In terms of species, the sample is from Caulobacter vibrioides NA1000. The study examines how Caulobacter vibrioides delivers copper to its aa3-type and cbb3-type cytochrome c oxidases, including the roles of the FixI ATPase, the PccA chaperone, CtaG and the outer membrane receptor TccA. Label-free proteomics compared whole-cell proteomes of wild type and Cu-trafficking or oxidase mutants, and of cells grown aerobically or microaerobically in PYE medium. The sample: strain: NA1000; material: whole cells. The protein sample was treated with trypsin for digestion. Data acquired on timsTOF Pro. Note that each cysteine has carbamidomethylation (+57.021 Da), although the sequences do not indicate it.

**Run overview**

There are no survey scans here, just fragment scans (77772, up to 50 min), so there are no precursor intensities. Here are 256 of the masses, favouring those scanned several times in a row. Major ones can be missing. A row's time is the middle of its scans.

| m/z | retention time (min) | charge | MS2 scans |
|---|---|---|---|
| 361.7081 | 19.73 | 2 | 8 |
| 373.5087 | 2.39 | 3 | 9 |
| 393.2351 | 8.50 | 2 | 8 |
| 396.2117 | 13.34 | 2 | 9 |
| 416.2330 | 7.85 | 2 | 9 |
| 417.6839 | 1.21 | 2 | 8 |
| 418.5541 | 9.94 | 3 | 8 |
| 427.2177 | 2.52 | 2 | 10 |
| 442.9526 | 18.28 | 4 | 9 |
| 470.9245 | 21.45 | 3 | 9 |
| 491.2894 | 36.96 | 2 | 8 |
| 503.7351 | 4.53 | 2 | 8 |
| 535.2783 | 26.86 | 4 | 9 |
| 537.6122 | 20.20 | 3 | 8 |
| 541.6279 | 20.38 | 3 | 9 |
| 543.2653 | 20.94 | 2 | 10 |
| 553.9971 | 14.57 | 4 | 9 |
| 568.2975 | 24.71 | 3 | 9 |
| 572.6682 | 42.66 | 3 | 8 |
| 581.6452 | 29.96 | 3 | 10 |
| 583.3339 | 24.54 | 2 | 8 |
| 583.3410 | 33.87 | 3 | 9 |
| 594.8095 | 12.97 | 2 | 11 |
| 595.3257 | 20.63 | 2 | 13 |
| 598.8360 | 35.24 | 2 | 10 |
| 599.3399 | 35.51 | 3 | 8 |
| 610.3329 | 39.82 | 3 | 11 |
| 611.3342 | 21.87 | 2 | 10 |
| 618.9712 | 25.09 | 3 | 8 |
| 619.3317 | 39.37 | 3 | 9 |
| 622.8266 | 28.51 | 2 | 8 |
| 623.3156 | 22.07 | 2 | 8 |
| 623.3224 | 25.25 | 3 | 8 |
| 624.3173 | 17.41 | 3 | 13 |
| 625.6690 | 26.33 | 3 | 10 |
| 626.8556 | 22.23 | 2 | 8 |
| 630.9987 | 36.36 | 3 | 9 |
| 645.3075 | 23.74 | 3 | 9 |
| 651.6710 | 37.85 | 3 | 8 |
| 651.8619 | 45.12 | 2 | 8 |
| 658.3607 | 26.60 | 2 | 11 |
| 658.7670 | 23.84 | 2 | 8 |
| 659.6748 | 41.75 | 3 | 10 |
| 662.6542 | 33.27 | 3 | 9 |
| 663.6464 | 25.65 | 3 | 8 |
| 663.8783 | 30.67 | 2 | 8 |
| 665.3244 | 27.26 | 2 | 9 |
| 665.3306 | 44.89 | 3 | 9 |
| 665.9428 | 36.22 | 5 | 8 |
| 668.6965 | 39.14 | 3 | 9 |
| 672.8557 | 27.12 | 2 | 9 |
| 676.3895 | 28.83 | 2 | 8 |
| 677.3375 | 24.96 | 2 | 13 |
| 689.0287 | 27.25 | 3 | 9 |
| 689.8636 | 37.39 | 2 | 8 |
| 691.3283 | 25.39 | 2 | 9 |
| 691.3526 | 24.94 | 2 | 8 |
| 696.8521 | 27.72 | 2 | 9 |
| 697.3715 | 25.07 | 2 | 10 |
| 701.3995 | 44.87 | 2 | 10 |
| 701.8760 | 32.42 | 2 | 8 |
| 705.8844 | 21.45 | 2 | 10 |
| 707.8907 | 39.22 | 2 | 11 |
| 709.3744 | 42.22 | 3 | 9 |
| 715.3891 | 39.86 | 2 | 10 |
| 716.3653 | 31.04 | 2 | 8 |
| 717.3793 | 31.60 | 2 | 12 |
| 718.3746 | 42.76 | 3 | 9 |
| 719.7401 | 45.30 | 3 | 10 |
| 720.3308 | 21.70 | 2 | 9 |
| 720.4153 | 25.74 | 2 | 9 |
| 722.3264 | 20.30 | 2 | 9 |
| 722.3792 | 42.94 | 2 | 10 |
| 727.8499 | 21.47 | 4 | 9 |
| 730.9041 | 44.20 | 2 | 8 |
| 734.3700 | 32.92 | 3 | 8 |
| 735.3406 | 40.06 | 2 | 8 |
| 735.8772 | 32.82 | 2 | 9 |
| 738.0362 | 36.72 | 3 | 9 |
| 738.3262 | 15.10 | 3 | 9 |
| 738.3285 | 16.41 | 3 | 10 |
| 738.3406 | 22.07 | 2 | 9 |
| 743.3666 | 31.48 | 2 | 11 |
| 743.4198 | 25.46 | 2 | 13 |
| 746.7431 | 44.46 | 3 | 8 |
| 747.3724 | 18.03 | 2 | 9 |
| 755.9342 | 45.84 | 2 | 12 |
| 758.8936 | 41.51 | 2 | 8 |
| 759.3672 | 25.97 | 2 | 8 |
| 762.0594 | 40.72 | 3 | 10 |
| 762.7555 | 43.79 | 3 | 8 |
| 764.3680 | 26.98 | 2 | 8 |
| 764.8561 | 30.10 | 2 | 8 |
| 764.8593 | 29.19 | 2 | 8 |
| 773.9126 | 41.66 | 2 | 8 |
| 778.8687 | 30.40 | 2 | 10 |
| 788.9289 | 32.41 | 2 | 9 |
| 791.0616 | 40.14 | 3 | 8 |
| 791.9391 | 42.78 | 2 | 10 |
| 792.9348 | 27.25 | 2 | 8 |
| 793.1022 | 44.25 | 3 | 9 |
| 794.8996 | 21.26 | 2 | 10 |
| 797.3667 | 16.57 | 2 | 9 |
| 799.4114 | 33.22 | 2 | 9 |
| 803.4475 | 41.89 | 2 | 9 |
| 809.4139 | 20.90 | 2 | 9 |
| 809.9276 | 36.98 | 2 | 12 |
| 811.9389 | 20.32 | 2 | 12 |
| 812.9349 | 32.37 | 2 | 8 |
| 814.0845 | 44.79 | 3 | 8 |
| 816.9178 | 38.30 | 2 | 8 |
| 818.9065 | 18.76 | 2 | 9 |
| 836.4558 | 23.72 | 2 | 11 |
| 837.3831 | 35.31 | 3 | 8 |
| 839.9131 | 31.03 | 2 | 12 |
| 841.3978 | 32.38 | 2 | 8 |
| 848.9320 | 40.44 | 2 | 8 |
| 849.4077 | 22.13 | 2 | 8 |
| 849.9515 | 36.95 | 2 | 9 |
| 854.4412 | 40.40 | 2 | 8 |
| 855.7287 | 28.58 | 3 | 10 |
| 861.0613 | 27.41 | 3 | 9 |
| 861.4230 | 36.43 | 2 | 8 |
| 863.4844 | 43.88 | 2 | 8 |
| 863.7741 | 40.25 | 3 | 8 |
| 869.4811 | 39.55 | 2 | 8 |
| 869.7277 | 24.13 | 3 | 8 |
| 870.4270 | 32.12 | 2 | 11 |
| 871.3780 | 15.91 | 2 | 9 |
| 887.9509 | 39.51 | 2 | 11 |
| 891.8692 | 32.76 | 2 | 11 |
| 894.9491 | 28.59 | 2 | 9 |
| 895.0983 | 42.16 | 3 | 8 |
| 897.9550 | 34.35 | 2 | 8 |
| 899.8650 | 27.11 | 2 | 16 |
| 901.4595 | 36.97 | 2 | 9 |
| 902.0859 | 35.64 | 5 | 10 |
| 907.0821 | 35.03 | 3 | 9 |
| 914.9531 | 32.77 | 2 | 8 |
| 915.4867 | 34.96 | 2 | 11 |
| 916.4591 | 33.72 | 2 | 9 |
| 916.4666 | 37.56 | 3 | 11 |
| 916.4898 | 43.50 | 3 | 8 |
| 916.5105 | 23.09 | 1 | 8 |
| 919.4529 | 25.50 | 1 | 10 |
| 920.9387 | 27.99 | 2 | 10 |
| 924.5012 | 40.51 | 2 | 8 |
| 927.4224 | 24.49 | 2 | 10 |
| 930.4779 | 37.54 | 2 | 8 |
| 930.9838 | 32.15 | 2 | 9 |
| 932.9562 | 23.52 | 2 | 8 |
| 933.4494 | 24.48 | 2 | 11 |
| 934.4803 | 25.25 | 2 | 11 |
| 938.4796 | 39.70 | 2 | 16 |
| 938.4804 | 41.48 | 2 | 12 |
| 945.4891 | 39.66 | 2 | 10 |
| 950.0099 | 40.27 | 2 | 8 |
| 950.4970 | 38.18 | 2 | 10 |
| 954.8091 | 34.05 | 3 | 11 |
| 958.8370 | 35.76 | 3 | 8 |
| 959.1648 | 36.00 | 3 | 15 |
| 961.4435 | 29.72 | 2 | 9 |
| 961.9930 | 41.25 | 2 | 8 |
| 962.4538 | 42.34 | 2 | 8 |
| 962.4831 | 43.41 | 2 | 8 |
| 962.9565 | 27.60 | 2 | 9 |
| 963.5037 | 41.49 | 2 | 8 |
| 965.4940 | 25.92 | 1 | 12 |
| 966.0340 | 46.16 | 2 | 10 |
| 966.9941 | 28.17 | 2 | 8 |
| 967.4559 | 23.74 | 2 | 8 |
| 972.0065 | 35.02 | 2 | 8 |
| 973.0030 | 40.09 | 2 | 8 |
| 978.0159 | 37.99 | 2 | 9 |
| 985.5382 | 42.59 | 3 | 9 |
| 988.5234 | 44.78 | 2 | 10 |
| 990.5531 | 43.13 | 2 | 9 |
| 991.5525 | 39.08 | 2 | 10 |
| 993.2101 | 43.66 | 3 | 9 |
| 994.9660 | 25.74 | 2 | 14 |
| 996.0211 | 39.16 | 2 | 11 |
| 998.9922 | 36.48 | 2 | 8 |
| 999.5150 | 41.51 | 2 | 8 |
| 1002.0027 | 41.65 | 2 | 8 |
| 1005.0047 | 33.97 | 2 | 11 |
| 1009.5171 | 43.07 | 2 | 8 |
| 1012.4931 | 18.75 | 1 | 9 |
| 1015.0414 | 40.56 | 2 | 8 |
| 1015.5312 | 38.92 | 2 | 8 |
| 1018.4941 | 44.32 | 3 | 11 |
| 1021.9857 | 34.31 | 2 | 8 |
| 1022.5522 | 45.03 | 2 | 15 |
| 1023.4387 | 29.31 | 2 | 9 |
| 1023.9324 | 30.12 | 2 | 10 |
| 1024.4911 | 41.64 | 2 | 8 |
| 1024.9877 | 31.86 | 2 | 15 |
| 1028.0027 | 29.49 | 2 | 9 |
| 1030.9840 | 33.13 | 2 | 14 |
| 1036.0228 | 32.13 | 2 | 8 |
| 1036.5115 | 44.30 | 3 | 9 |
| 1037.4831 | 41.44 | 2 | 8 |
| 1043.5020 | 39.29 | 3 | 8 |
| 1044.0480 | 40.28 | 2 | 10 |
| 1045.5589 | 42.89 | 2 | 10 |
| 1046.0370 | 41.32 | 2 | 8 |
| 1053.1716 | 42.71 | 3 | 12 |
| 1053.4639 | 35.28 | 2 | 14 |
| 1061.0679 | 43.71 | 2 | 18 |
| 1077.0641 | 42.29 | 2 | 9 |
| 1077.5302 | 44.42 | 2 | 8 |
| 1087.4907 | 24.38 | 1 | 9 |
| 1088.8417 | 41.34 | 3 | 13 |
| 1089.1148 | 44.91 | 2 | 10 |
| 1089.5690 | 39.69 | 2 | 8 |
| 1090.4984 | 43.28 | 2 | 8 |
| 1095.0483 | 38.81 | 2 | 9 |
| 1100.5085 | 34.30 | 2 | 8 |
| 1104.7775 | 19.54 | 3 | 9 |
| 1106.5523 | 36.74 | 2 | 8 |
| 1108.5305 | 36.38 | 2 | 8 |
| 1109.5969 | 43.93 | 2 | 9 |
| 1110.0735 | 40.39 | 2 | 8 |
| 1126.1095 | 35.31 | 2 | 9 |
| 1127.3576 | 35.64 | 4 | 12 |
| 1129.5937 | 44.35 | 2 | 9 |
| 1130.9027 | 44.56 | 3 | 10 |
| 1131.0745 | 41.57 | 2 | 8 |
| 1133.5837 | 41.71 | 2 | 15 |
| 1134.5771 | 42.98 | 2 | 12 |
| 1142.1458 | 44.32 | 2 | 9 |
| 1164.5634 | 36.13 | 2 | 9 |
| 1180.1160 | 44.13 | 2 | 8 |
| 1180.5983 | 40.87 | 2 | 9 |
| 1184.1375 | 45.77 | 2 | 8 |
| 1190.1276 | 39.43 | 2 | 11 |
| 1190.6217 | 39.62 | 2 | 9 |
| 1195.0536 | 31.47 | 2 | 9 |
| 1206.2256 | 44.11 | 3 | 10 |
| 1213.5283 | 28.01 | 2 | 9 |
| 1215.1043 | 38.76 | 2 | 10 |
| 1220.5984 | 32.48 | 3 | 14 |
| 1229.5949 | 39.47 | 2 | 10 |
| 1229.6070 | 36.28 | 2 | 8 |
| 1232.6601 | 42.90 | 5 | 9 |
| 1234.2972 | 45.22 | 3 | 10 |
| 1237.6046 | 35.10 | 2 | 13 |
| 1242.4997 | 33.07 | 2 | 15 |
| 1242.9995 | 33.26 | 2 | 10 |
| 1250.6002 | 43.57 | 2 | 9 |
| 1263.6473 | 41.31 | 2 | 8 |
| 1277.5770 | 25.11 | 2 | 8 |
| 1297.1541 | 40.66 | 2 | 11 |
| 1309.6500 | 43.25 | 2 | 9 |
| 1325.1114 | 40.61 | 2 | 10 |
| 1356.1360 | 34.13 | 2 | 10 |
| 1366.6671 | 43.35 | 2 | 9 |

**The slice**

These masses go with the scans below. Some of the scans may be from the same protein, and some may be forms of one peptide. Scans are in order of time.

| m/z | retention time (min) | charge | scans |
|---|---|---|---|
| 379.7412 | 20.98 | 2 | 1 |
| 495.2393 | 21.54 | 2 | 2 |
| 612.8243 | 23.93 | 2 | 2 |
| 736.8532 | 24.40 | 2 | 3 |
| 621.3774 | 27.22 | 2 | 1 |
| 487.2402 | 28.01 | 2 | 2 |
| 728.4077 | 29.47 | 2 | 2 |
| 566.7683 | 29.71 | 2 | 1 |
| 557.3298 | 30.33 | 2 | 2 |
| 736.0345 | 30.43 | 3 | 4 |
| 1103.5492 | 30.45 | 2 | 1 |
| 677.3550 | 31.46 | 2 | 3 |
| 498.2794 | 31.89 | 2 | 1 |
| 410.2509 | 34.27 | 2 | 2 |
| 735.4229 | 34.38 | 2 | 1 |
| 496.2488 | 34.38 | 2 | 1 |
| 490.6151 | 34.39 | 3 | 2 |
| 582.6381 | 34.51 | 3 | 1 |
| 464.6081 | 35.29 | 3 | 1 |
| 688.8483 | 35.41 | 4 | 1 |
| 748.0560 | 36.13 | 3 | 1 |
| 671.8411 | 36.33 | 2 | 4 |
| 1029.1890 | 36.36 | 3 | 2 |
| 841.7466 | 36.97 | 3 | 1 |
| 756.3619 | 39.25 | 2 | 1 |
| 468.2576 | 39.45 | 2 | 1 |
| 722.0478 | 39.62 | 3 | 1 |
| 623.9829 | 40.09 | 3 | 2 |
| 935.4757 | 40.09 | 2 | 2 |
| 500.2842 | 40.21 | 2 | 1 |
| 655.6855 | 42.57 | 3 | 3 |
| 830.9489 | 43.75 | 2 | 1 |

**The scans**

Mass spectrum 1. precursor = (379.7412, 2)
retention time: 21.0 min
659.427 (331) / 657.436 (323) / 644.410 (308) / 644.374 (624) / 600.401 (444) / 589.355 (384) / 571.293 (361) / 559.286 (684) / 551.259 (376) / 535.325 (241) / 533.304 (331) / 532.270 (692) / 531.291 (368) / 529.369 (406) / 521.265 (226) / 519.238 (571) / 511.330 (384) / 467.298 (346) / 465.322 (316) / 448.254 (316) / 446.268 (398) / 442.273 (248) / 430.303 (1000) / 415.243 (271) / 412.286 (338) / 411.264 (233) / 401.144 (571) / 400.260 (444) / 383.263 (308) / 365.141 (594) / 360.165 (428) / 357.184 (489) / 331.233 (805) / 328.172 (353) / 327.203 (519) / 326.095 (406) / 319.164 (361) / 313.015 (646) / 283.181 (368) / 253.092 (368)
What each peak is:
- 331.233: y3 +LAK
- 430.303: y4 +V
- 529.369: y5 +V
- 600.401: y6 +A
- 657.436: y7 +G
Possible identities:
#1 TGAVVLAK | 99%
Source protein: Competence/damage-inducible protein CinA (CCNA_02756, A0A0H3CBF9)

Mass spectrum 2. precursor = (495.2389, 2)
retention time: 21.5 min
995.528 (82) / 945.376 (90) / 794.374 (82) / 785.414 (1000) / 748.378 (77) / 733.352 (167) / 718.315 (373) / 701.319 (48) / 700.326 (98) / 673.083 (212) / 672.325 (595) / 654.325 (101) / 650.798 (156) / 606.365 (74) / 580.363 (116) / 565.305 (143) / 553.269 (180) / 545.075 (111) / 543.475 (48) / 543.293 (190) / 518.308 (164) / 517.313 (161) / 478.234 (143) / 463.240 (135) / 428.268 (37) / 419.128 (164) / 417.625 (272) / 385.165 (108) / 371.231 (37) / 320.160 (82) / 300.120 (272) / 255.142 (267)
What each peak is:
- 428.268: y4
- 543.293: y5 +D
- 672.325: y6 +E
- 785.414: y7 +L
- 718.315: b7
- 255.142: y2-NH3
- 654.325: y6-H2O
Possible identities:
#1 GM(ox)LEDVGPR | 99%
Source protein: Competence/damage-inducible protein CinA (CCNA_02756, A0A0H3CBF9)

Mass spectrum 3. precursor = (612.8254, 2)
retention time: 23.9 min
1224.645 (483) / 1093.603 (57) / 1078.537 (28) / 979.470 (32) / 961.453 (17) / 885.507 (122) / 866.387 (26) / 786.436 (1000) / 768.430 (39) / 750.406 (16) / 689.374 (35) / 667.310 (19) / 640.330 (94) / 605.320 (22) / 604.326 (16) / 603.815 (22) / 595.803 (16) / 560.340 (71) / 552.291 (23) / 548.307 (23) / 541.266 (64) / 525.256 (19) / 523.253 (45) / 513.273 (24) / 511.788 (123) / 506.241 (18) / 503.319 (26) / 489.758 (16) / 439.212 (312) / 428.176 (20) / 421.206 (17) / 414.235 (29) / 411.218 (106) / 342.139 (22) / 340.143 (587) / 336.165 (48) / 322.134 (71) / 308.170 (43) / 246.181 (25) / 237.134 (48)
What each peak is:
- 246.181: y2 +VK
- 503.319: y5 +GSL
- 560.340: y6 +G
- 786.436: y8 +PE
- 885.507: y9 +V
- 511.788: y10²⁺ +H
- 1093.603: y11 +A
- 340.143: b3 +MAH
- 439.212: b4 +V
- 866.387: b9
- 979.470: b10 +L
- 1078.537: b11 +V
- 768.430: y8-H2O
- 322.134: b3-H2O
- 421.206: b4-H2O
- 961.453: b10-H2O
- 411.218: a4
- 603.815: parent-H2O²⁺
- 1224.645: parent
- 237.134: int HV
- 308.170: int AHV
- 428.176: int PEGGS
- 541.266: int PEGGSL
Possible identities:
#1 MAHVPEGGSLVK | 99%
Source protein: Competence/damage-inducible protein CinA (CCNA_02756, A0A0H3CBF9)

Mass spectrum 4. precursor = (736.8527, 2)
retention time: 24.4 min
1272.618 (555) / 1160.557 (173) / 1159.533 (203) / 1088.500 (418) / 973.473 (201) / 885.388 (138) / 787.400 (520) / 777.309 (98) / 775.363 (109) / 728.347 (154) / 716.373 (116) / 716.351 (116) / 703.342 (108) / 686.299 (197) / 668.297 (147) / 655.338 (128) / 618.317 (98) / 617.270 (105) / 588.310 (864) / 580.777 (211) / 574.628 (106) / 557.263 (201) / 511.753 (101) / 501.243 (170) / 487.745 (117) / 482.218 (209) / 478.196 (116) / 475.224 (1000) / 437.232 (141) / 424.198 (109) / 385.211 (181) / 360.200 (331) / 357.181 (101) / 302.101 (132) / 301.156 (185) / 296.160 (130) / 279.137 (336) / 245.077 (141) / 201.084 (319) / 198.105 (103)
What each peak is: no assignments
Possible identities: no peptide assigned

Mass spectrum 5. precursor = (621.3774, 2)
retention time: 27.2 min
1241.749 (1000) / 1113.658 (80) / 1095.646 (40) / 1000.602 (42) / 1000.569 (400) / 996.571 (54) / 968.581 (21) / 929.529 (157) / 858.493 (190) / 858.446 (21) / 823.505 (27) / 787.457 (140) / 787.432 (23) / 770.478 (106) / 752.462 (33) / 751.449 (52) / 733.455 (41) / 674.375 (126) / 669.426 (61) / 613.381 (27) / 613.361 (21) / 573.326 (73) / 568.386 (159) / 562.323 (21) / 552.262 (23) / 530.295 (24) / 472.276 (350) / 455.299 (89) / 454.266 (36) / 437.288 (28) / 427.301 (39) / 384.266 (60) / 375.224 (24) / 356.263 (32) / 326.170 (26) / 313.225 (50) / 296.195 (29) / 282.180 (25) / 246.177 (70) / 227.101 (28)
What each peak is:
- 246.177: y2 +VK
- 375.224: y3 +E
- 472.276: y4 +P
- 573.326: y5 +T
- 674.375: y6 +T
- 787.457: y7 +L
- 858.493: y8 +A
- 929.529: y9 +A
- 1000.569: y10 +A
- 1113.658: y11 +L
- 313.225: b3 +KLA
- 384.266: b4 +A
- 455.299: b5 +A
- 568.386: b6 +L
- 669.426: b7 +T
- 770.478: b8 +T
- 996.571: b10 +PE
- 1095.646: b11 +V
- 454.266: y4-H2O
- 296.195: b3-NH3
- 437.288: b5-H2O
- 752.462: b8-H2O
- 356.263: a4
- 427.301: a5
- 968.581: a10
- 1241.749: parent
- 227.101: int PE
- 326.170: int PEV
Possible identities:
#1 KLAAALTTPEVK | 99%
Source protein: Lipoprotein (CCNA_02747, A0A0H3CD03)

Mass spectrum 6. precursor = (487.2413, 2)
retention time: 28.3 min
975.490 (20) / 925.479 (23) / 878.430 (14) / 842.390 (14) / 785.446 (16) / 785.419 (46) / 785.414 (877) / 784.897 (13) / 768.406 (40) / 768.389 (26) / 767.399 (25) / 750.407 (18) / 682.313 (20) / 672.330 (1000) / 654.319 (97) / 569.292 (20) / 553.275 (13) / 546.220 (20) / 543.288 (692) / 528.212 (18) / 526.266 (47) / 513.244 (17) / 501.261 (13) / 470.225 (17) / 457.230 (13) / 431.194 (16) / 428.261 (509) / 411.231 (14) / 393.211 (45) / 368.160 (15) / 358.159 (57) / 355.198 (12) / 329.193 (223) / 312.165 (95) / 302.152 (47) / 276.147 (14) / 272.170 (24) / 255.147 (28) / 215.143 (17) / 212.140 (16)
Relative to scan 2, the neutral mass is about 16.00 Da lighter. Shared peaks include that scan's y4, y5, y6 and y7.
What each peak is:
- 272.170: y2 +PR
- 329.193: y3 +G
- 428.261: y4 +V
- 543.288: y5 +D
- 672.330: y6 +E
- 785.414: y7 +L
- 393.211: y7²⁺
- 302.152: b3 +GML
- 431.194: b4 +E
- 546.220: b5 +D
- 255.147: y2-NH3
- 312.165: y3-NH3
- 411.231: y4-NH3
- 526.266: y5-NH3
- 654.319: y6-H2O
- 767.399: y7-H2O
- 768.389: y7-NH3
- 528.212: b5-H2O
- 358.159: int LED
- 457.230: int LEDV
Possible identities:
#1 GMLEDVGPR | 99%
Source protein: Competence/damage-inducible protein CinA (CCNA_02756, A0A0H3CBF9)

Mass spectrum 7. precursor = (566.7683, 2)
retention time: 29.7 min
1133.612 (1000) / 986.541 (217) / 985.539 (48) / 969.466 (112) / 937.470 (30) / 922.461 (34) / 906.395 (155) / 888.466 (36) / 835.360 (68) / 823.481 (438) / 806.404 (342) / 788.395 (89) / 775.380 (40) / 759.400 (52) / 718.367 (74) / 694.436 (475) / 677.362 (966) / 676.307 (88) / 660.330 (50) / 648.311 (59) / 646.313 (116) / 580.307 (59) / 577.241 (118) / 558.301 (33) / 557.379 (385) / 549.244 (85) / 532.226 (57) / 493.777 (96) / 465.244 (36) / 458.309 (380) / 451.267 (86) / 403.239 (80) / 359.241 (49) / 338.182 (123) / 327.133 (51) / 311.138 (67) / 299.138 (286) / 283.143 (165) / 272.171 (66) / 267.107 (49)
What each peak is:
- 338.182: y2 +YR
- 451.267: y3 +L
- 580.307: y4 +E
- 677.362: y5 +P
- 806.404: y6 +E
- 969.466: y7 +Y
- 327.133: b2 +YY
- 660.330: y5-NH3
- 788.395: y6-H2O
- 299.138: a2
Possible identities:
#1 YYEPELYR | 99%
Source protein: HipB-family transcriptional regulator (CCNA_02157, A0A0H3C9Z6)

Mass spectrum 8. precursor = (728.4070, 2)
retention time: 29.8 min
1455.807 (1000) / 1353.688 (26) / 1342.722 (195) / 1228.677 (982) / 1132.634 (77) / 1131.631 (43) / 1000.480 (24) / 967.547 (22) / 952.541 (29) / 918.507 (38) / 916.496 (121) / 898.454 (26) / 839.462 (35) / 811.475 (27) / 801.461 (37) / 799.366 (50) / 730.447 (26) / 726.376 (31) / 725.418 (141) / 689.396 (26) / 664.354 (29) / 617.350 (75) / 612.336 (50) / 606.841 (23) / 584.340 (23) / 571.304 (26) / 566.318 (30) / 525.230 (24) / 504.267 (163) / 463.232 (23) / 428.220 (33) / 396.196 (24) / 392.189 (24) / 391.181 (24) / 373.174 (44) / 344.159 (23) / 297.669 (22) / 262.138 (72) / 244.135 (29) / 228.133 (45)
What each peak is:
- 262.138: y2 +DK
- 391.181: y3 +E
- 504.267: y4 +I
- 617.350: y5 +I
- 730.447: y6 +L
- 801.461: y7 +A
- 916.496: y8 +D
- 1131.631: y10 +SK
- 566.318: y10²⁺
- 1228.677: y11 +P
- 1342.722: y12 +N
- 228.133: b2 +LN
- 726.376: b7
- 839.462: b8 +L
- 952.541: b9 +I
- 373.174: y3-H2O
- 1455.807: parent
- 612.336: int PSKDAL
Possible identities:
#1 LNPSKDALIIEDK | 99%
Source protein: Lipoprotein (CCNA_02747, A0A0H3CD03)

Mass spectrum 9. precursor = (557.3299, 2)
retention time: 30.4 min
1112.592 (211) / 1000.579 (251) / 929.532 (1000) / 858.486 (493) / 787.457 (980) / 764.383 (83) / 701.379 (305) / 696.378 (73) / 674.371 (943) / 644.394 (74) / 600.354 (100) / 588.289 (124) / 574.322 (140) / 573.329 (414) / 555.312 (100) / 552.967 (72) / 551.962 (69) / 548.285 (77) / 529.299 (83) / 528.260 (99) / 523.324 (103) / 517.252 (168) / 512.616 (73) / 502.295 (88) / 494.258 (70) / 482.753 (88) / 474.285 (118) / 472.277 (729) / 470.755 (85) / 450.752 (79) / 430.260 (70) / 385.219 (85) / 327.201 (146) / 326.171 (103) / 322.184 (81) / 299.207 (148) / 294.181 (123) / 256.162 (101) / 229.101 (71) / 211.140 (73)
Relative to scan 5, the neutral mass is about 128.10 Da lighter. Recurring here: scan 5's y4, y5, y6, y7, y8, y9 and y10. Shifted by that mass: that scan's b5 to 327.201 (b4 here).
What each peak is:
- 472.277: y4
- 573.329: y5 +T
- 674.371: y6 +T
- 787.457: y7 +L
- 858.486: y8 +A
- 929.532: y9 +A
- 1000.579: y10 +A
- 256.162: b3 +LAA
- 327.201: b4 +A
- 555.312: y5-H2O
- 385.219: y7-H2O²⁺
- 523.324: b6-H2O
- 299.207: a4
- 326.171: int PEV
Possible identities:
#1 LAAALTTPEVK | 99%
Source protein: Lipoprotein (CCNA_02747, A0A0H3CD03)

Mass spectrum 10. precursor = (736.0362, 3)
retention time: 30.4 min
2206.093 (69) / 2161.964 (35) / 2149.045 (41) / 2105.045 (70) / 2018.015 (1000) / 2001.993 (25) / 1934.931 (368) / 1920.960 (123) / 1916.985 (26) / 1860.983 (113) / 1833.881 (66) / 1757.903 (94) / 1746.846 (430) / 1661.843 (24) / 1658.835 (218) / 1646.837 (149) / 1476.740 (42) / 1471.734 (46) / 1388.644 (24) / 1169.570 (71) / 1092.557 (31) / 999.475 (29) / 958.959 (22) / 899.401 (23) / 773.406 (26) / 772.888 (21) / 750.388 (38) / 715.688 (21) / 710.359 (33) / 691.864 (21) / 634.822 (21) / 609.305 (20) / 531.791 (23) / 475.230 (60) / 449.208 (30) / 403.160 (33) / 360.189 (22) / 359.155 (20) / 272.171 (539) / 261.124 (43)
What each peak is:
- 272.171: y2 +PR
- 1169.570: y10
- 634.822: y11²⁺ +V
- 1658.835: y14 +NYL
- 1757.903: y15 +V
- 1920.960: y16 +Y
- 2018.015: y17 +P
- 2105.045: y18 +S
- 449.208: b4
- 1934.931: b17
- 958.959: b17-H2O²⁺
- 2206.093: parent
- 261.124: int PY
- 359.155: int KDD
- 750.388: int PYVNYL
Possible identities:
#1 TSPYVNYLVGRPDNKDDPR | 99%
Source protein: Lipoprotein (CCNA_02747, A0A0H3CD03)

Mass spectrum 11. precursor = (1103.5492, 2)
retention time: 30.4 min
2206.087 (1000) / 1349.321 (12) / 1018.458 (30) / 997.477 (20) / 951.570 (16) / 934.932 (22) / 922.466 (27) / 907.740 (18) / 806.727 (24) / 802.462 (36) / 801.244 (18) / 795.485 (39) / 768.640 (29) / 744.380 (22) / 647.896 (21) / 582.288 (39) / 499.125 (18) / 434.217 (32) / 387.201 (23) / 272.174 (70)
What each peak is:
- 272.174: y2 +PR
- 387.201: y3 +D
- 2206.087: parent
Possible identities:
#1 TSPYVNYLVGRPDNKDDPR | 60%
Source protein: Lipoprotein (CCNA_02747, A0A0H3CD03), if the peptide is right

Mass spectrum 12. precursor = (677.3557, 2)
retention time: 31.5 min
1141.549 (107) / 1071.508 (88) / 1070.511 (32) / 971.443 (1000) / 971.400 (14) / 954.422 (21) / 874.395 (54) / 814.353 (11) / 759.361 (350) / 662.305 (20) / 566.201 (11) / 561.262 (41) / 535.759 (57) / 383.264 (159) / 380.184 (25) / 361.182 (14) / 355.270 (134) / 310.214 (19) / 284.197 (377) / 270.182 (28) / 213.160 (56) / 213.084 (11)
What each peak is:
- 361.182: y3 +ADR
- 561.262: y5 +AE
- 662.305: y6 +T
- 759.361: y7 +P
- 380.184: y7²⁺
- 874.395: y8 +D
- 971.443: y9 +P
- 1070.511: y10 +V
- 535.759: y10²⁺
- 1141.549: y11 +A
- 213.160: b2 +LV
- 284.197: b3 +A
- 383.264: b4 +V
- 954.422: y9-NH3
- 355.270: a4
- 270.182: int VAV
Possible identities:
#1 LVAVPDPTAEADR | 99%
Source protein: Uncharacterized protein (CCNA_01135, A0A0H3C776)

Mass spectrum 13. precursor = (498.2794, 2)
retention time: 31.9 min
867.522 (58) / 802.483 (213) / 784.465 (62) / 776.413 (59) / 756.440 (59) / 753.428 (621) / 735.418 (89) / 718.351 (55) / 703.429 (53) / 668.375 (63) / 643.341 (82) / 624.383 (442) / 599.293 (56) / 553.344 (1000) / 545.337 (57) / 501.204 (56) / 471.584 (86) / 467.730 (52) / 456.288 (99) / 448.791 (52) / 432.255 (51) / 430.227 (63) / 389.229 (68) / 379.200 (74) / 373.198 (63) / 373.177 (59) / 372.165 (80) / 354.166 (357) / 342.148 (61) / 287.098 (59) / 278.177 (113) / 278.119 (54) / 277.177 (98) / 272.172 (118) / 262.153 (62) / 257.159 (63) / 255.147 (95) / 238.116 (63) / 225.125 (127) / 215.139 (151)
What each peak is:
- 272.172: y2 +PR
- 456.288: y4 +AL
- 553.344: y5 +P
- 277.177: y5²⁺
- 624.383: y6 +A
- 753.428: y7 +E
- 255.147: y2-NH3
- 735.418: y7-H2O
- 225.125: b2-H2O
- 354.166: b3-H2O
- 215.139: a2
Possible identities:
#1 ELEAPALPR | 99%
Source protein: Lipoprotein (CCNA_02747, A0A0H3CD03)

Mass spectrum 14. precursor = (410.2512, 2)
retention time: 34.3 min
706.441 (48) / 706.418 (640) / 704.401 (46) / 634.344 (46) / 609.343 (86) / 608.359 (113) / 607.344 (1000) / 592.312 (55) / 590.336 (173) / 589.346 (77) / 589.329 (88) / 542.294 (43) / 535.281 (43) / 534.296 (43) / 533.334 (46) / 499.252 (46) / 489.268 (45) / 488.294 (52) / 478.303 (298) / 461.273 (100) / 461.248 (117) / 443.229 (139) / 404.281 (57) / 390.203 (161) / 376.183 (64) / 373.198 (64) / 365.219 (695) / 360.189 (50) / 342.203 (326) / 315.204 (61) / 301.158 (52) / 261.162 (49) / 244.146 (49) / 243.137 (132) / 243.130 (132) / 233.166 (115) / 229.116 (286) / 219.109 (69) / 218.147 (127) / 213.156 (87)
What each peak is:
- 218.147: y2 +AK
- 365.219: y3 +F
- 478.303: y4 +I
- 607.344: y5 +E
- 706.418: y6 +V
- 342.203: b3 +LVE
- 461.273: y4-NH3
- 589.329: y5-H2O
- 229.116: int VE
- 233.166: int IF-CO
- 261.162: int IF
- 390.203: int EIF
- 489.268: int VEIF
Possible identities:
#1 LVEIFAK | 99%
Source protein: GTP cyclohydrolase 1 (folE, Q9AAY3)

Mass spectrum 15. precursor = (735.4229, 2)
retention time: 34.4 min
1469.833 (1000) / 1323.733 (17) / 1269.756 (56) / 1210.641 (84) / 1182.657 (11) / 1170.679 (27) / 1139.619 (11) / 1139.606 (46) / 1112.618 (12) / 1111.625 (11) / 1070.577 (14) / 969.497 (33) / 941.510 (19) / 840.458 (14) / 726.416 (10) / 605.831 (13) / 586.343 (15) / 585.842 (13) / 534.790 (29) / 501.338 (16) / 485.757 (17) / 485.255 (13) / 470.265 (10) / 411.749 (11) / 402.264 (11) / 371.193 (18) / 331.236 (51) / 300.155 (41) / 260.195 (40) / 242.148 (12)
What each peak is:
- 260.195: y2 +LK
- 331.236: y3 +A
- 402.264: y4 +A
- 501.338: y5 +V
- 1170.679: y11
- 585.842: y11²⁺
- 1269.756: y12 +V
- 300.155: b3 +AEV
- 371.193: b4 +A
- 840.458: b8
- 969.497: b9 +E
- 485.255: b9²⁺
- 534.790: b10²⁺ +V
- 1139.606: b11 +A
- 1210.641: b12 +A
- 605.831: b12²⁺
- 1323.733: b13 +L
- 941.510: a9
- 726.416: parent-H2O²⁺
- 1469.833: parent
- 242.148: int VAA
- 586.343: y11²⁺ iso1
Possible identities:
#1 AEVAALREEVAALK | 99%
Source protein: BMFP membrane fusogenic protein (CCNA_00526, A0A0H3C618)

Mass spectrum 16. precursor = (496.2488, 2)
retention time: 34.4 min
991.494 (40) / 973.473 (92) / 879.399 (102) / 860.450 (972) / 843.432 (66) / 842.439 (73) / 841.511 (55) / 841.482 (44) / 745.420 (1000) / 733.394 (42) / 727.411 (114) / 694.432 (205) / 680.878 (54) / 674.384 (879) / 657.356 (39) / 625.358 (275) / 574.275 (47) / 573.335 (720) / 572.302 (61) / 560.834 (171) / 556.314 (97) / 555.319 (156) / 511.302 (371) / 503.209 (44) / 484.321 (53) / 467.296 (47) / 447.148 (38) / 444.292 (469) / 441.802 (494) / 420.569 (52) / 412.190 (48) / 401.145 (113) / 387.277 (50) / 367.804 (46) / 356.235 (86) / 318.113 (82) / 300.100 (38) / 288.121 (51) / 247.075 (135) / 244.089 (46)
What each peak is: no assignments
Possible identities: unassigned

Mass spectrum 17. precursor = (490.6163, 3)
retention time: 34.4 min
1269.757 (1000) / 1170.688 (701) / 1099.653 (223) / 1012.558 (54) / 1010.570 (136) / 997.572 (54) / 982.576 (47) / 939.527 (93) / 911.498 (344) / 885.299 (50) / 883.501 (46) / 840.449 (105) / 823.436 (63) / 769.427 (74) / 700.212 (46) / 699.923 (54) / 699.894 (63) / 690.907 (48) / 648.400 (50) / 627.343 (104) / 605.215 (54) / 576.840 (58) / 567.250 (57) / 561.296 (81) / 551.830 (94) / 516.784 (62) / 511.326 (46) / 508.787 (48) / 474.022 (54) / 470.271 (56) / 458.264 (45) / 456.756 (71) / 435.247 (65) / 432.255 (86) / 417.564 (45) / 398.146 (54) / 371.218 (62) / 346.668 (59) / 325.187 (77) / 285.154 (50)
Same neutral mass as scan 15, at another charge and at about the same time. Shared peaks include scan 15's b8, y11 and y12.
What each peak is:
- 458.264: y8²⁺
- 1099.653: y10 +AL
- 1170.688: y11 +A
- 1269.757: y12 +V
- 699.894: y13²⁺ +E
- 840.449: b8
- 576.840: y11-H2O²⁺
- 690.907: y13-H2O²⁺
- 823.436: b8-NH3
- 561.296: b11-H2O²⁺
- 470.271: int ALRE
Possible identities:
#1 AEVAALREEVAALK | 90%
Source protein: BMFP membrane fusogenic protein (CCNA_00526, A0A0H3C618)

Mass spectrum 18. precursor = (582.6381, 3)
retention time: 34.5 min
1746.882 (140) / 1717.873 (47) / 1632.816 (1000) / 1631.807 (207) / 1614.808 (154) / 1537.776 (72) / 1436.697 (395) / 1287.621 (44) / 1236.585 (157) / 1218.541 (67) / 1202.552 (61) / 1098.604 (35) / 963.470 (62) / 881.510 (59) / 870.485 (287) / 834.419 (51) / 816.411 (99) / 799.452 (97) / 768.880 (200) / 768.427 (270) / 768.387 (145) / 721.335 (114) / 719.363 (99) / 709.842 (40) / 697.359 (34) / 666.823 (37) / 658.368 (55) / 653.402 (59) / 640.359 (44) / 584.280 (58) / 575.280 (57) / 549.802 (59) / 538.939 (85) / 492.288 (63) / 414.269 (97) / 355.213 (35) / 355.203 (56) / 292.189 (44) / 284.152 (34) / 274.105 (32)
What each peak is:
- 355.213: y3 +HAK
- 584.280: y5 +ND
- 721.335: y6 +H
- 834.419: y7 +L
- 963.470: y8 +E
- 575.280: y9²⁺ +W
- 1236.585: y10 +S
- 1436.697: y12 +SL
- 768.387: y13²⁺ +V
- 1632.816: y14 +P
- 816.411: y7-H2O
- 666.823: y11-NH3²⁺
- 709.842: y12-H2O²⁺
- 1614.808: y14-H2O
Possible identities:
#1 LPVSLSWELHNDHAK | 99%
Source protein: Uncharacterized protein (CCNA_01135, A0A0H3C776)

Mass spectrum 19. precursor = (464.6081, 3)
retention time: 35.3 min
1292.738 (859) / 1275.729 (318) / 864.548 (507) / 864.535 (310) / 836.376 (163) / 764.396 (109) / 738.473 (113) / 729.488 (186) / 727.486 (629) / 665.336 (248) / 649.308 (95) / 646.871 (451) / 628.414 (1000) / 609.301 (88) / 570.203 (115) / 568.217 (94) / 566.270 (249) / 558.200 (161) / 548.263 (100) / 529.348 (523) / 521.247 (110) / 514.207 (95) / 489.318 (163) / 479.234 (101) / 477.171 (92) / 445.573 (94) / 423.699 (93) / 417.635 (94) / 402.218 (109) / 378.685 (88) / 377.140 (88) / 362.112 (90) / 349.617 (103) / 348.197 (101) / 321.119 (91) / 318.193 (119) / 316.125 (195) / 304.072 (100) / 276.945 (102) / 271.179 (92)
What each peak is:
- 529.348: y5
- 628.414: y6 +V
- 727.486: y7 +V
- 864.535: y8 +H
- 489.318: y9²⁺ +L
- 1292.738: y12 +SNN
- 646.871: y12²⁺
- 665.336: b6
- 764.396: b7 +V
- 271.179: y2-NH3
- 1275.729: y12-NH3
- 316.125: int SNN
- 479.234: int NNLH
Possible identities:
#1 VSNNLHVVGALLR | 99%
Source protein: histidine kinase (narX, A0A0H3CCY4)

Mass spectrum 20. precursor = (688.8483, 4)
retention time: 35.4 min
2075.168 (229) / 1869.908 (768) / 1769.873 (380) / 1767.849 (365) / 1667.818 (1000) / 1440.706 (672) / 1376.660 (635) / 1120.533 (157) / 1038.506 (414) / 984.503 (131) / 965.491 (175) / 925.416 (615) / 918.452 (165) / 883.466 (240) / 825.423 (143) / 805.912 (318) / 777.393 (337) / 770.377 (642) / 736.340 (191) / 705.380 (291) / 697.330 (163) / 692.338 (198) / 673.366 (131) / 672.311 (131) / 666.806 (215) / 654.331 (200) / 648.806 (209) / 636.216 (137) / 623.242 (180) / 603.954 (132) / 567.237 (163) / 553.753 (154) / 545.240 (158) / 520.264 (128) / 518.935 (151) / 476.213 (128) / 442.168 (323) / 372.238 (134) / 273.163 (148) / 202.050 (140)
What each peak is:
- 705.380: y7
- 692.338: y13²⁺
- 1440.706: y14 +G
- 777.393: y15²⁺ +I
- 805.912: y16²⁺ +G
- 1667.818: y17 +G
- 1869.908: y19 +TT
- 770.377: b6
- 883.466: b7 +I
- 984.503: b8 +T
- 825.423: y17-H2O²⁺
Possible identities:
#1 TKYDYVITTGGIGPTHDDITADSIAK | 90%
Source protein: Competence/damage-inducible protein CinA (CCNA_02756, A0A0H3CBF9)

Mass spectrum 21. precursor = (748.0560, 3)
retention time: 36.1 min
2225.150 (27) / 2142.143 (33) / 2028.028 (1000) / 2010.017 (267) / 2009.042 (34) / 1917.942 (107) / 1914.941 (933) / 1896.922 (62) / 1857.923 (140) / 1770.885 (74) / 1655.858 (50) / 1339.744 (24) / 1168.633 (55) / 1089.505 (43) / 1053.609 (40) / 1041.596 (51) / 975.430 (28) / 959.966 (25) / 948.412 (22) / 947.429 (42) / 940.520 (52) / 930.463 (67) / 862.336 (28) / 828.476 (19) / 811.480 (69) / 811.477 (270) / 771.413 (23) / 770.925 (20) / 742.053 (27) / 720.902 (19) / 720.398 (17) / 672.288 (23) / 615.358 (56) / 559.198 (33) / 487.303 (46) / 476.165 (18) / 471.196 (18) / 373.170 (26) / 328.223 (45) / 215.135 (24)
What each peak is:
- 487.303: y4
- 615.358: y5 +Q
- 811.477: y7 +PV
- 940.520: y8 +E
- 1053.609: y9 +L
- 1168.633: y10 +D
- 720.398: y13²⁺ +TGL
- 770.925: y14²⁺ +T
- 1655.858: y15 +D
- 1770.885: y16 +D
- 1857.923: y17 +S
- 1914.941: y18 +G
- 2028.028: y19 +I
- 328.223: b3 +TLI
- 2009.042: b19
- 1896.922: y18-H2O
- 2010.017: y19-H2O
- 742.053: parent-H2O³⁺
- 373.170: int IGSD
- 720.902: y13²⁺ iso1
Possible identities:
#1 TLIGSDDTTGLDLEPVQRPSK | 99%
Source protein: GTP cyclohydrolase 1 (folE, Q9AAY3)

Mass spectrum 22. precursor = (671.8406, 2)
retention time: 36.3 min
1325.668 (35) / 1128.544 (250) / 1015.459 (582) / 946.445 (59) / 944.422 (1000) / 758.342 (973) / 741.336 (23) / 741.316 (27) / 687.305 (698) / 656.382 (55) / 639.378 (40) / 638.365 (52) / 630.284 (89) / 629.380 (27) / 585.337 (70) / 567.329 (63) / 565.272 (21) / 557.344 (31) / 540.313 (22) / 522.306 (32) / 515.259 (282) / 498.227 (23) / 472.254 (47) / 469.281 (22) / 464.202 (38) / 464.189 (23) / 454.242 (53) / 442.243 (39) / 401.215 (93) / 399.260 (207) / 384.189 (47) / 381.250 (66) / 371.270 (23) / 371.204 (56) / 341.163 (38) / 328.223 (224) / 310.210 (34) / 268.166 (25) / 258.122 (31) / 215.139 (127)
What each peak is:
- 401.215: y3 +PER
- 515.259: y4 +N
- 630.284: y5 +D
- 687.305: y6 +G
- 758.342: y7 +A
- 944.422: y8 +W
- 1015.459: y9 +A
- 1128.544: y10 +L
- 215.139: b2 +TL
- 328.223: b3 +L
- 399.260: b4 +A
- 585.337: b5 +W
- 656.382: b6 +A
- 384.189: y3-NH3
- 498.227: y4-NH3
- 741.316: y7-NH3
- 464.202: y8-NH3²⁺
- 310.210: b3-H2O
- 381.250: b4-H2O
- 567.329: b5-H2O
- 638.365: b6-H2O
- 557.344: a5
- 258.122: int AW
- 442.243: int LAWA
Possible identities:
#1 TLLAWAGDNPER | 99%
Source protein: GTP cyclohydrolase 1 (folE, Q9AAY3)

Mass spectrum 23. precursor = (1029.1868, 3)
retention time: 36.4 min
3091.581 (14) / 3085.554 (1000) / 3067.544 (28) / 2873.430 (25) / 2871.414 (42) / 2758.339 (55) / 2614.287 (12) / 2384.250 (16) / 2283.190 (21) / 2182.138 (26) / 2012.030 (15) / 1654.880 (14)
Against scan 21, the neutral mass is about 843.39 Da heavier. Shifted by that mass: that scan's y7 to 1654.880 (y15 here), y10 to 2012.030 (y18 here), y16 to 2614.287 (y24 here), y18 to 2758.339 (y26 here), y19 to 2871.414 (y27 here).
What each peak is:
- 1654.880: y15
- 2012.030: y18 +DLE
- 2182.138: y20 +GL
- 2283.190: y21 +T
- 2384.250: y22 +T
- 2614.287: y24 +DD
- 2758.339: y26 +GS
- 2871.414: y27 +I
- 3085.554: parent
Possible identities:
#1 TLIGSDDTTGLDLEPVQRPSKDEAMAAVR | 90%
Source protein: GTP cyclohydrolase 1 (folE, Q9AAY3)

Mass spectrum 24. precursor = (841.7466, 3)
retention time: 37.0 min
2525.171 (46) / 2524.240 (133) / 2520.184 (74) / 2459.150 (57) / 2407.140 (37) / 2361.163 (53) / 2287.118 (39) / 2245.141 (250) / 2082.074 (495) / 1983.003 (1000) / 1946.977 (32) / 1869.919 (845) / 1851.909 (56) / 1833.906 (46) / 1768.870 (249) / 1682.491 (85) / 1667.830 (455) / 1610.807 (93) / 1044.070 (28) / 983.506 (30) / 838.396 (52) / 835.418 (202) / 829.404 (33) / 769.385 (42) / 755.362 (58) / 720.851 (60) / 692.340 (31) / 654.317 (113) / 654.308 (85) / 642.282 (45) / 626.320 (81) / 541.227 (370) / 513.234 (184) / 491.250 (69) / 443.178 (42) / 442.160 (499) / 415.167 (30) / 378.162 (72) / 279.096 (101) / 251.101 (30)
Compared with scan 20, this peptide measures about 229.15 Da lighter. The peaks in common include that scan's y13²⁺, y17 and y19. Moved by the same mass: that scan's b6 to 541.227 (b4 here), b7 to 654.317 (b5 here), b8 to 755.362 (b6 here).
What each peak is:
- 692.340: y13²⁺
- 720.851: y14²⁺ +G
- 1610.807: y16 +GI
- 1667.830: y17 +G
- 1768.870: y18 +T
- 1869.919: y19 +T
- 1983.003: y20 +I
- 2082.074: y21 +V
- 2245.141: y22 +Y
- 279.096: b2 +YD
- 442.160: b3 +Y
- 541.227: b4 +V
- 654.317: b5 +I
- 755.362: b6 +T
- 1851.909: y19-H2O
- 838.396: b7-H2O
- 251.101: a2
- 513.234: a4
- 626.320: a5
- 491.250: int DYVI
Possible identities:
#1 YDYVITTGGIGPTHDDITADSIAK | 90%
Source protein: Competence/damage-inducible protein CinA (CCNA_02756, A0A0H3CBF9)

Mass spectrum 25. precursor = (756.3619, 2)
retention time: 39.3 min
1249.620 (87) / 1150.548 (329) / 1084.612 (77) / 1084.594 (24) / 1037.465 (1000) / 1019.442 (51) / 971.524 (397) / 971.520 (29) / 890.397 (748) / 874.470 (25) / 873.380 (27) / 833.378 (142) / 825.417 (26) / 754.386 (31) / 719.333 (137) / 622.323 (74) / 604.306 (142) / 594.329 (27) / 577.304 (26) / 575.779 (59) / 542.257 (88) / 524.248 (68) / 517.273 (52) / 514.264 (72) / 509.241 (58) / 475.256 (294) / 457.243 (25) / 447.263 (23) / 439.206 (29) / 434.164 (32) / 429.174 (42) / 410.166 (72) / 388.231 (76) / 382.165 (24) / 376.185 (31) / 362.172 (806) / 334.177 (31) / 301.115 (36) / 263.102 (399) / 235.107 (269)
What each peak is:
- 388.231: y4
- 517.273: y5 +E
- 604.306: y6 +S
- 719.333: y7 +D
- 833.378: y8 +N
- 890.397: y9 +G
- 1037.465: y10 +F
- 1150.548: y11 +I
- 575.779: y11²⁺
- 1249.620: y12 +V
- 263.102: b2 +DF
- 362.172: b3 +V
- 475.256: b4 +I
- 622.323: b5 +F
- 457.243: b4-H2O
- 235.107: a2
- 334.177: a3
- 447.263: a4
- 594.329: a5
- 434.164: int FGND
Possible identities:
#1 DFVIFGNDSEAAAR | 99%
Source protein: Outer membrane protein (CCNA_01956, A0A0H3C8M2)

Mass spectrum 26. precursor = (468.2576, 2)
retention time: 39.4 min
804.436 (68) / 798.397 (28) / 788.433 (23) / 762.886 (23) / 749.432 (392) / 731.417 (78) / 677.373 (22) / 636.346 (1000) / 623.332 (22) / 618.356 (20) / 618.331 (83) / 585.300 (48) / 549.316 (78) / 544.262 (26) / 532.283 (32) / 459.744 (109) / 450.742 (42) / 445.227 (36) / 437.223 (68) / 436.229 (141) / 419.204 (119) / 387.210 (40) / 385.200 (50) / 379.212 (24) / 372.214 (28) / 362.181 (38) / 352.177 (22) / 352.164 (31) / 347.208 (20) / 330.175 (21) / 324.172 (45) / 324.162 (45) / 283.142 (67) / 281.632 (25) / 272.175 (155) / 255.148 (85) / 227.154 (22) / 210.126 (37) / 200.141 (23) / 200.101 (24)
What each peak is:
- 379.212: y3 +GFR
- 436.229: y4 +G
- 549.316: y5 +I
- 636.346: y6 +S
- 749.432: y7 +L
- 387.210: b3 +WLS
- 362.181: y3-NH3
- 419.204: y4-NH3
- 532.283: y5-NH3
- 618.331: y6-H2O
- 731.417: y7-H2O
- 272.175: a2
- 459.744: parent-NH3²⁺
Possible identities:
#1 WLSIGGFR | 99%
Source protein: Peptidoglycan glycosyltransferase MrdB (rodA, A0A0H3C9W3)

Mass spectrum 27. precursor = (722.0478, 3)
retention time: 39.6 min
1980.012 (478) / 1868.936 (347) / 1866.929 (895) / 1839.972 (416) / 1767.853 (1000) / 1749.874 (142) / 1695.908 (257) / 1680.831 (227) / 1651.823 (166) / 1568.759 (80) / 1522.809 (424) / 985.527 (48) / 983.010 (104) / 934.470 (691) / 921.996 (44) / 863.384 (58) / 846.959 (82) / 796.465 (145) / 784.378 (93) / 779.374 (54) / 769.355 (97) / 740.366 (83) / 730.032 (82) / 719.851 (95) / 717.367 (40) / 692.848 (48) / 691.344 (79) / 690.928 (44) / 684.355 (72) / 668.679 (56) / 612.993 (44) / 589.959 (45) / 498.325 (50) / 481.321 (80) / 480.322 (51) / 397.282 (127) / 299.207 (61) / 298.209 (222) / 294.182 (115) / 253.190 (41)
What each peak is:
- 294.182: y2 +FK
- 691.344: y11²⁺
- 719.851: y12²⁺ +G
- 784.378: y13²⁺ +E
- 1680.831: y14 +L
- 1767.853: y15 +S
- 1866.929: y16 +V
- 1980.012: y17 +I
- 298.209: b3 +ALI
- 397.282: b4 +V
- 985.527: b10-H2O
Possible identities:
#1 ALIVSLEGGYRPEIEQDFK | 90%
Source protein: Undecaprenyl-phosphomannose:protein mannosyltransferase (CCNA_00209, A0A0H3C413)

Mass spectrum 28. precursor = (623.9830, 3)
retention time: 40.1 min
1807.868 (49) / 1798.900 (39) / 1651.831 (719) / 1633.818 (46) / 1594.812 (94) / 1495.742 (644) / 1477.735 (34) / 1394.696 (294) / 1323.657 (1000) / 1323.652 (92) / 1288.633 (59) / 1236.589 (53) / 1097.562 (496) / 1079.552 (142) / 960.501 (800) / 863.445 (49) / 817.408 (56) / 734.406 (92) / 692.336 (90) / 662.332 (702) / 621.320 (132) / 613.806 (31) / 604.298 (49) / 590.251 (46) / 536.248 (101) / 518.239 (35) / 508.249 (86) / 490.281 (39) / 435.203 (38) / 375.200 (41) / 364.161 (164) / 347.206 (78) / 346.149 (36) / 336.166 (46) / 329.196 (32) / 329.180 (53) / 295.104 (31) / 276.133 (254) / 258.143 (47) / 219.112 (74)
What each peak is:
- 490.281: y4
- 621.320: y5 +M
- 734.406: y6 +I
- 863.445: y7 +E
- 960.501: y8 +P
- 1097.562: y9 +H
- 613.806: y10²⁺ +E
- 1323.652: y11 +P
- 662.332: y11²⁺
- 1394.696: y12 +A
- 1495.742: y13 +T
- 1594.812: y14 +V
- 1651.831: y15 +G
- 1798.900: y16 +F
- 219.112: b2 +AF
- 276.133: b3 +G
- 375.200: b4 +V
- 604.298: y5-NH3
- 1079.552: y9-H2O
- 1477.735: y13-H2O
- 1633.818: y15-H2O
- 817.408: y15-H2O²⁺
- 347.206: a4
- 258.143: int GVT
- 329.180: int GVTA
- 346.149: int PEH-H2O
- 364.161: int PEH
Possible identities:
#1 AFGVTAPEHPEIMAMLR | 99%
Source protein: Competence/damage-inducible protein CinA (CCNA_02756, A0A0H3CBF9)

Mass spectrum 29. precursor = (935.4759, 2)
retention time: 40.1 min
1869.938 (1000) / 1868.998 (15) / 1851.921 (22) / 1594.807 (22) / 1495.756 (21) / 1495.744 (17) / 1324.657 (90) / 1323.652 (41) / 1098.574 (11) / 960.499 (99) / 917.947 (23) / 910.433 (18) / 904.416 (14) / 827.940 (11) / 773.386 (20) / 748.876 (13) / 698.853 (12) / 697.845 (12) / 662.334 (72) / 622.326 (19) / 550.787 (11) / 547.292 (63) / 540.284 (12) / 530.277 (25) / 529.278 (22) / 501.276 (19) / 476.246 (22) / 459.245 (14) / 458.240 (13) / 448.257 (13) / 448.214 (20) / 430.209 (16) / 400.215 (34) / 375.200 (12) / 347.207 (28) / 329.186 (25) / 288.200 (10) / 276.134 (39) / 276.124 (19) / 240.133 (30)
Same neutral mass as scan 28, at another charge and at about the same time. The peaks in common include scan 28's b3, b4, y8, y11, y11²⁺, y13 and y14.
What each peak is:
- 288.200: y2 +LR
- 960.499: y8
- 1323.652: y11 +PEH
- 662.334: y11²⁺
- 697.845: y12²⁺ +A
- 1495.744: y13 +T
- 1594.807: y14 +V
- 276.134: b3 +AFG
- 375.200: b4 +V
- 476.246: b5 +T
- 547.292: b6 +A
- 773.386: b8 +PE
- 910.433: b9 +H
- 540.284: y9-H2O²⁺
- 458.240: b5-H2O
- 529.278: b6-H2O
- 347.207: a4
- 448.257: a5
- 1869.938: parent
Possible identities:
#1 AFGVTAPEHPEIMAMLR | 90%
Source protein: Competence/damage-inducible protein CinA (CCNA_02756, A0A0H3CBF9)

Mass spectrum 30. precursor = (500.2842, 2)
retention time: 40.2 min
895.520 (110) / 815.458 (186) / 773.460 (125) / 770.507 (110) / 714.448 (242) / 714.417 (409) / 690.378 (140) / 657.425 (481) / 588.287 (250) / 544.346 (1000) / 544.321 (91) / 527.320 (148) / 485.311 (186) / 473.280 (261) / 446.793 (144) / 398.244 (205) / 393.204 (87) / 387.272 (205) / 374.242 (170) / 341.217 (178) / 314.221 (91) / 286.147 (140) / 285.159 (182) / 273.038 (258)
What each peak is: no assignments
Possible identities: unassigned

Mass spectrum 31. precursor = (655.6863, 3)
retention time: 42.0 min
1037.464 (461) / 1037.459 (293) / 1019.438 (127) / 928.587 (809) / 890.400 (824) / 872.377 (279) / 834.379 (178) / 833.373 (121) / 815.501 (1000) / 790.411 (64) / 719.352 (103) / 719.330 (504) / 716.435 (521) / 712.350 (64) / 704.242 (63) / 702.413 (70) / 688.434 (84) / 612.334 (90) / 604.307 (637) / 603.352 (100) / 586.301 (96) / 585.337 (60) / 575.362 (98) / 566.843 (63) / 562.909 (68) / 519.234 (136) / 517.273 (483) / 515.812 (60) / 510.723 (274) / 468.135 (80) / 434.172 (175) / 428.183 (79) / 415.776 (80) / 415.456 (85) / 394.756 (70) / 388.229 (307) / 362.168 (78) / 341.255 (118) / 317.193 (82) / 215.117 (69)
Compared with scan 25, this peptide measures about 453.33 Da heavier. Shared peaks include scan 25's y4, y5, y6, y7, y8, y9 and y10. Shifted by that mass: that scan's b2 to 716.435 (b6 here), b3 to 815.501 (b7 here), b4 to 928.587 (b8 here).
What each peak is:
- 317.193: y3 +AAR
- 388.229: y4 +A
- 517.273: y5 +E
- 604.307: y6 +S
- 719.330: y7 +D
- 833.373: y8 +N
- 890.400: y9 +G
- 1037.464: y10 +F
- 519.234: y10²⁺
- 716.435: b6
- 815.501: b7 +V
- 928.587: b8 +I
- 566.843: b10²⁺ +FG
- 586.301: y6-H2O
- 872.377: y9-H2O
- 510.723: y10-NH3²⁺
- 688.434: a6
- 341.255: int VLK
Possible identities:
#1 LVLKDFVIFGNDSEAAAR | 99%
Source protein: Outer membrane protein (CCNA_01956, A0A0H3C8M2)

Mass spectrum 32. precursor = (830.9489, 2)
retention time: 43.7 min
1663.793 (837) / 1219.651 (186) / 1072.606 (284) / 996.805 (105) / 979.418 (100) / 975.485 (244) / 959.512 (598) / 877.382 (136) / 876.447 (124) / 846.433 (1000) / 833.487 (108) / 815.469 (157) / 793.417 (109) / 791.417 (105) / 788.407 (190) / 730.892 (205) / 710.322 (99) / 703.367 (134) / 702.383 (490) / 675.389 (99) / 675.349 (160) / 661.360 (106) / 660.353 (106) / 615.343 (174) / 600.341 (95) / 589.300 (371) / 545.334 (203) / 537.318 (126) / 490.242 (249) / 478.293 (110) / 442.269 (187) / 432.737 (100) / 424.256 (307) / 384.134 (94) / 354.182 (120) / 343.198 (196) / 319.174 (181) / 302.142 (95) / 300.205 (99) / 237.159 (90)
What each peak is:
- 319.174: y3 +SGR
- 545.334: y5 +IL
- 846.433: y8 +GDE
- 959.512: y9 +I
- 1072.606: y10 +I
- 1219.651: y11 +M(ox)
- 730.892: y14²⁺ +AAV
- 343.198: b4
- 442.269: b5 +V
- 589.300: b6 +M(ox)
- 702.383: b7 +I
- 815.469: b8 +I
- 302.142: y3-NH3
- 424.256: b5-H2O
Possible identities:
#1 VTAAVM(ox)IIGDEILSGR | 99%
Source protein: Competence/damage-inducible protein CinA (CCNA_02756, A0A0H3CBF9)

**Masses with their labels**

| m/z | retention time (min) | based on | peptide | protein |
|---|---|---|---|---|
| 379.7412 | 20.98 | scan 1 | TGAVVLAK | Competence/damage-inducible protein CinA (A0A0H3CBF9) |
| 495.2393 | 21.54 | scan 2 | GM(ox)LEDVGPR | Competence/damage-inducible protein CinA (A0A0H3CBF9) |
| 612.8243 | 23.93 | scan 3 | MAHVPEGGSLVK | Competence/damage-inducible protein CinA (A0A0H3CBF9) |
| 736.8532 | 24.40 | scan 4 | unknown | - |
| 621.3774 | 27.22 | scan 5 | KLAAALTTPEVK | Lipoprotein (A0A0H3CD03) |
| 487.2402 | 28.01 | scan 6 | GMLEDVGPR | Competence/damage-inducible protein CinA (A0A0H3CBF9) |
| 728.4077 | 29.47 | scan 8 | LNPSKDALIIEDK | Lipoprotein (A0A0H3CD03) |
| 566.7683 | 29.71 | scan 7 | YYEPELYR | HipB-family transcriptional regulator (A0A0H3C9Z6) |
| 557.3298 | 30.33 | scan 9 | LAAALTTPEVK | Lipoprotein (A0A0H3CD03) |
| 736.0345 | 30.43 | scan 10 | TSPYVNYLVGRPDNKDDPR | Lipoprotein (A0A0H3CD03) |
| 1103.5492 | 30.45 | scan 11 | TSPYVNYLVGRPDNKDDPR (uncertain) | Lipoprotein (A0A0H3CD03), if the peptide is right |
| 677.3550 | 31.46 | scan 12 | LVAVPDPTAEADR | Uncharacterized protein (A0A0H3C776) |
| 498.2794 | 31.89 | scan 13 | ELEAPALPR | Lipoprotein (A0A0H3CD03) |
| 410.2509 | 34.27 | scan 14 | LVEIFAK | folE |
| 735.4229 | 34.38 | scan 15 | AEVAALREEVAALK | BMFP membrane fusogenic protein (A0A0H3C618) |
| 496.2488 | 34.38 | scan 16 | unknown | - |
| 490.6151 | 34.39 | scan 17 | AEVAALREEVAALK | BMFP membrane fusogenic protein (A0A0H3C618) |
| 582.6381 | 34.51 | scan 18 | LPVSLSWELHNDHAK | Uncharacterized protein (A0A0H3C776) |
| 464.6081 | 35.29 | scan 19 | VSNNLHVVGALLR | narX |
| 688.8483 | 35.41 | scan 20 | TKYDYVITTGGIGPTHDDITADSIAK | Competence/damage-inducible protein CinA (A0A0H3CBF9) |
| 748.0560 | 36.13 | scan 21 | TLIGSDDTTGLDLEPVQRPSK | folE |
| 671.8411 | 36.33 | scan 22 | TLLAWAGDNPER | folE |
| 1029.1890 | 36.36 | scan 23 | TLIGSDDTTGLDLEPVQRPSKDEAMAAVR | folE |
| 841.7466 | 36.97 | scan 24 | YDYVITTGGIGPTHDDITADSIAK | Competence/damage-inducible protein CinA (A0A0H3CBF9) |
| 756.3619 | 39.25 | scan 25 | DFVIFGNDSEAAAR | Outer membrane protein (A0A0H3C8M2) |
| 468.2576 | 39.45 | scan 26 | WLSIGGFR | rodA |
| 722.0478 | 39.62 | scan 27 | ALIVSLEGGYRPEIEQDFK | Undecaprenyl-phosphomannose:protein mannosyltransferase (A0A0H3C413) |
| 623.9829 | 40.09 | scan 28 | AFGVTAPEHPEIMAMLR | Competence/damage-inducible protein CinA (A0A0H3CBF9) |
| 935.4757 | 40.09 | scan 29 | AFGVTAPEHPEIMAMLR | Competence/damage-inducible protein CinA (A0A0H3CBF9) |
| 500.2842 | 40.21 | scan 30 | unknown | - |
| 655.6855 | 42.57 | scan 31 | LVLKDFVIFGNDSEAAAR | Outer membrane protein (A0A0H3C8M2) |
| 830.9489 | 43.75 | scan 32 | VTAAVM(ox)IIGDEILSGR | Competence/damage-inducible protein CinA (A0A0H3CBF9) |

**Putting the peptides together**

- Scans 1, 2, 3, 6, 20, 24, 28, 29 and 32: 7 peptides of Competence/damage-inducible protein CinA (CCNA_02756, A0A0H3CBF9). These scans cover residues 5-20, 62-104, 117-128, 154-162 and 165-172 of its 252 residues.
- Scans 5, 8, 9, 10 and 13: 5 peptides of Lipoprotein (CCNA_02747, A0A0H3CD03). These scans cover residues 182-190, 210-241 and 244-255 of its 270 residues. Scan 11 may belong here too.
- Scans 12 and 18: 2 peptides of Uncharacterized protein (CCNA_01135, A0A0H3C776). These scans cover residues 9-21 and 70-84 of its 105 residues.
- Scans 14, 21, 22 and 23: 4 peptides of GTP cyclohydrolase 1 (folE, Q9AAY3). These scans cover residues 9-49 and 133-139 of its 212 residues.
- Scans 25 and 31: 2 peptides of Outer membrane protein (CCNA_01956, A0A0H3C8M2). These scans cover residues 125-142 of its 246 residues.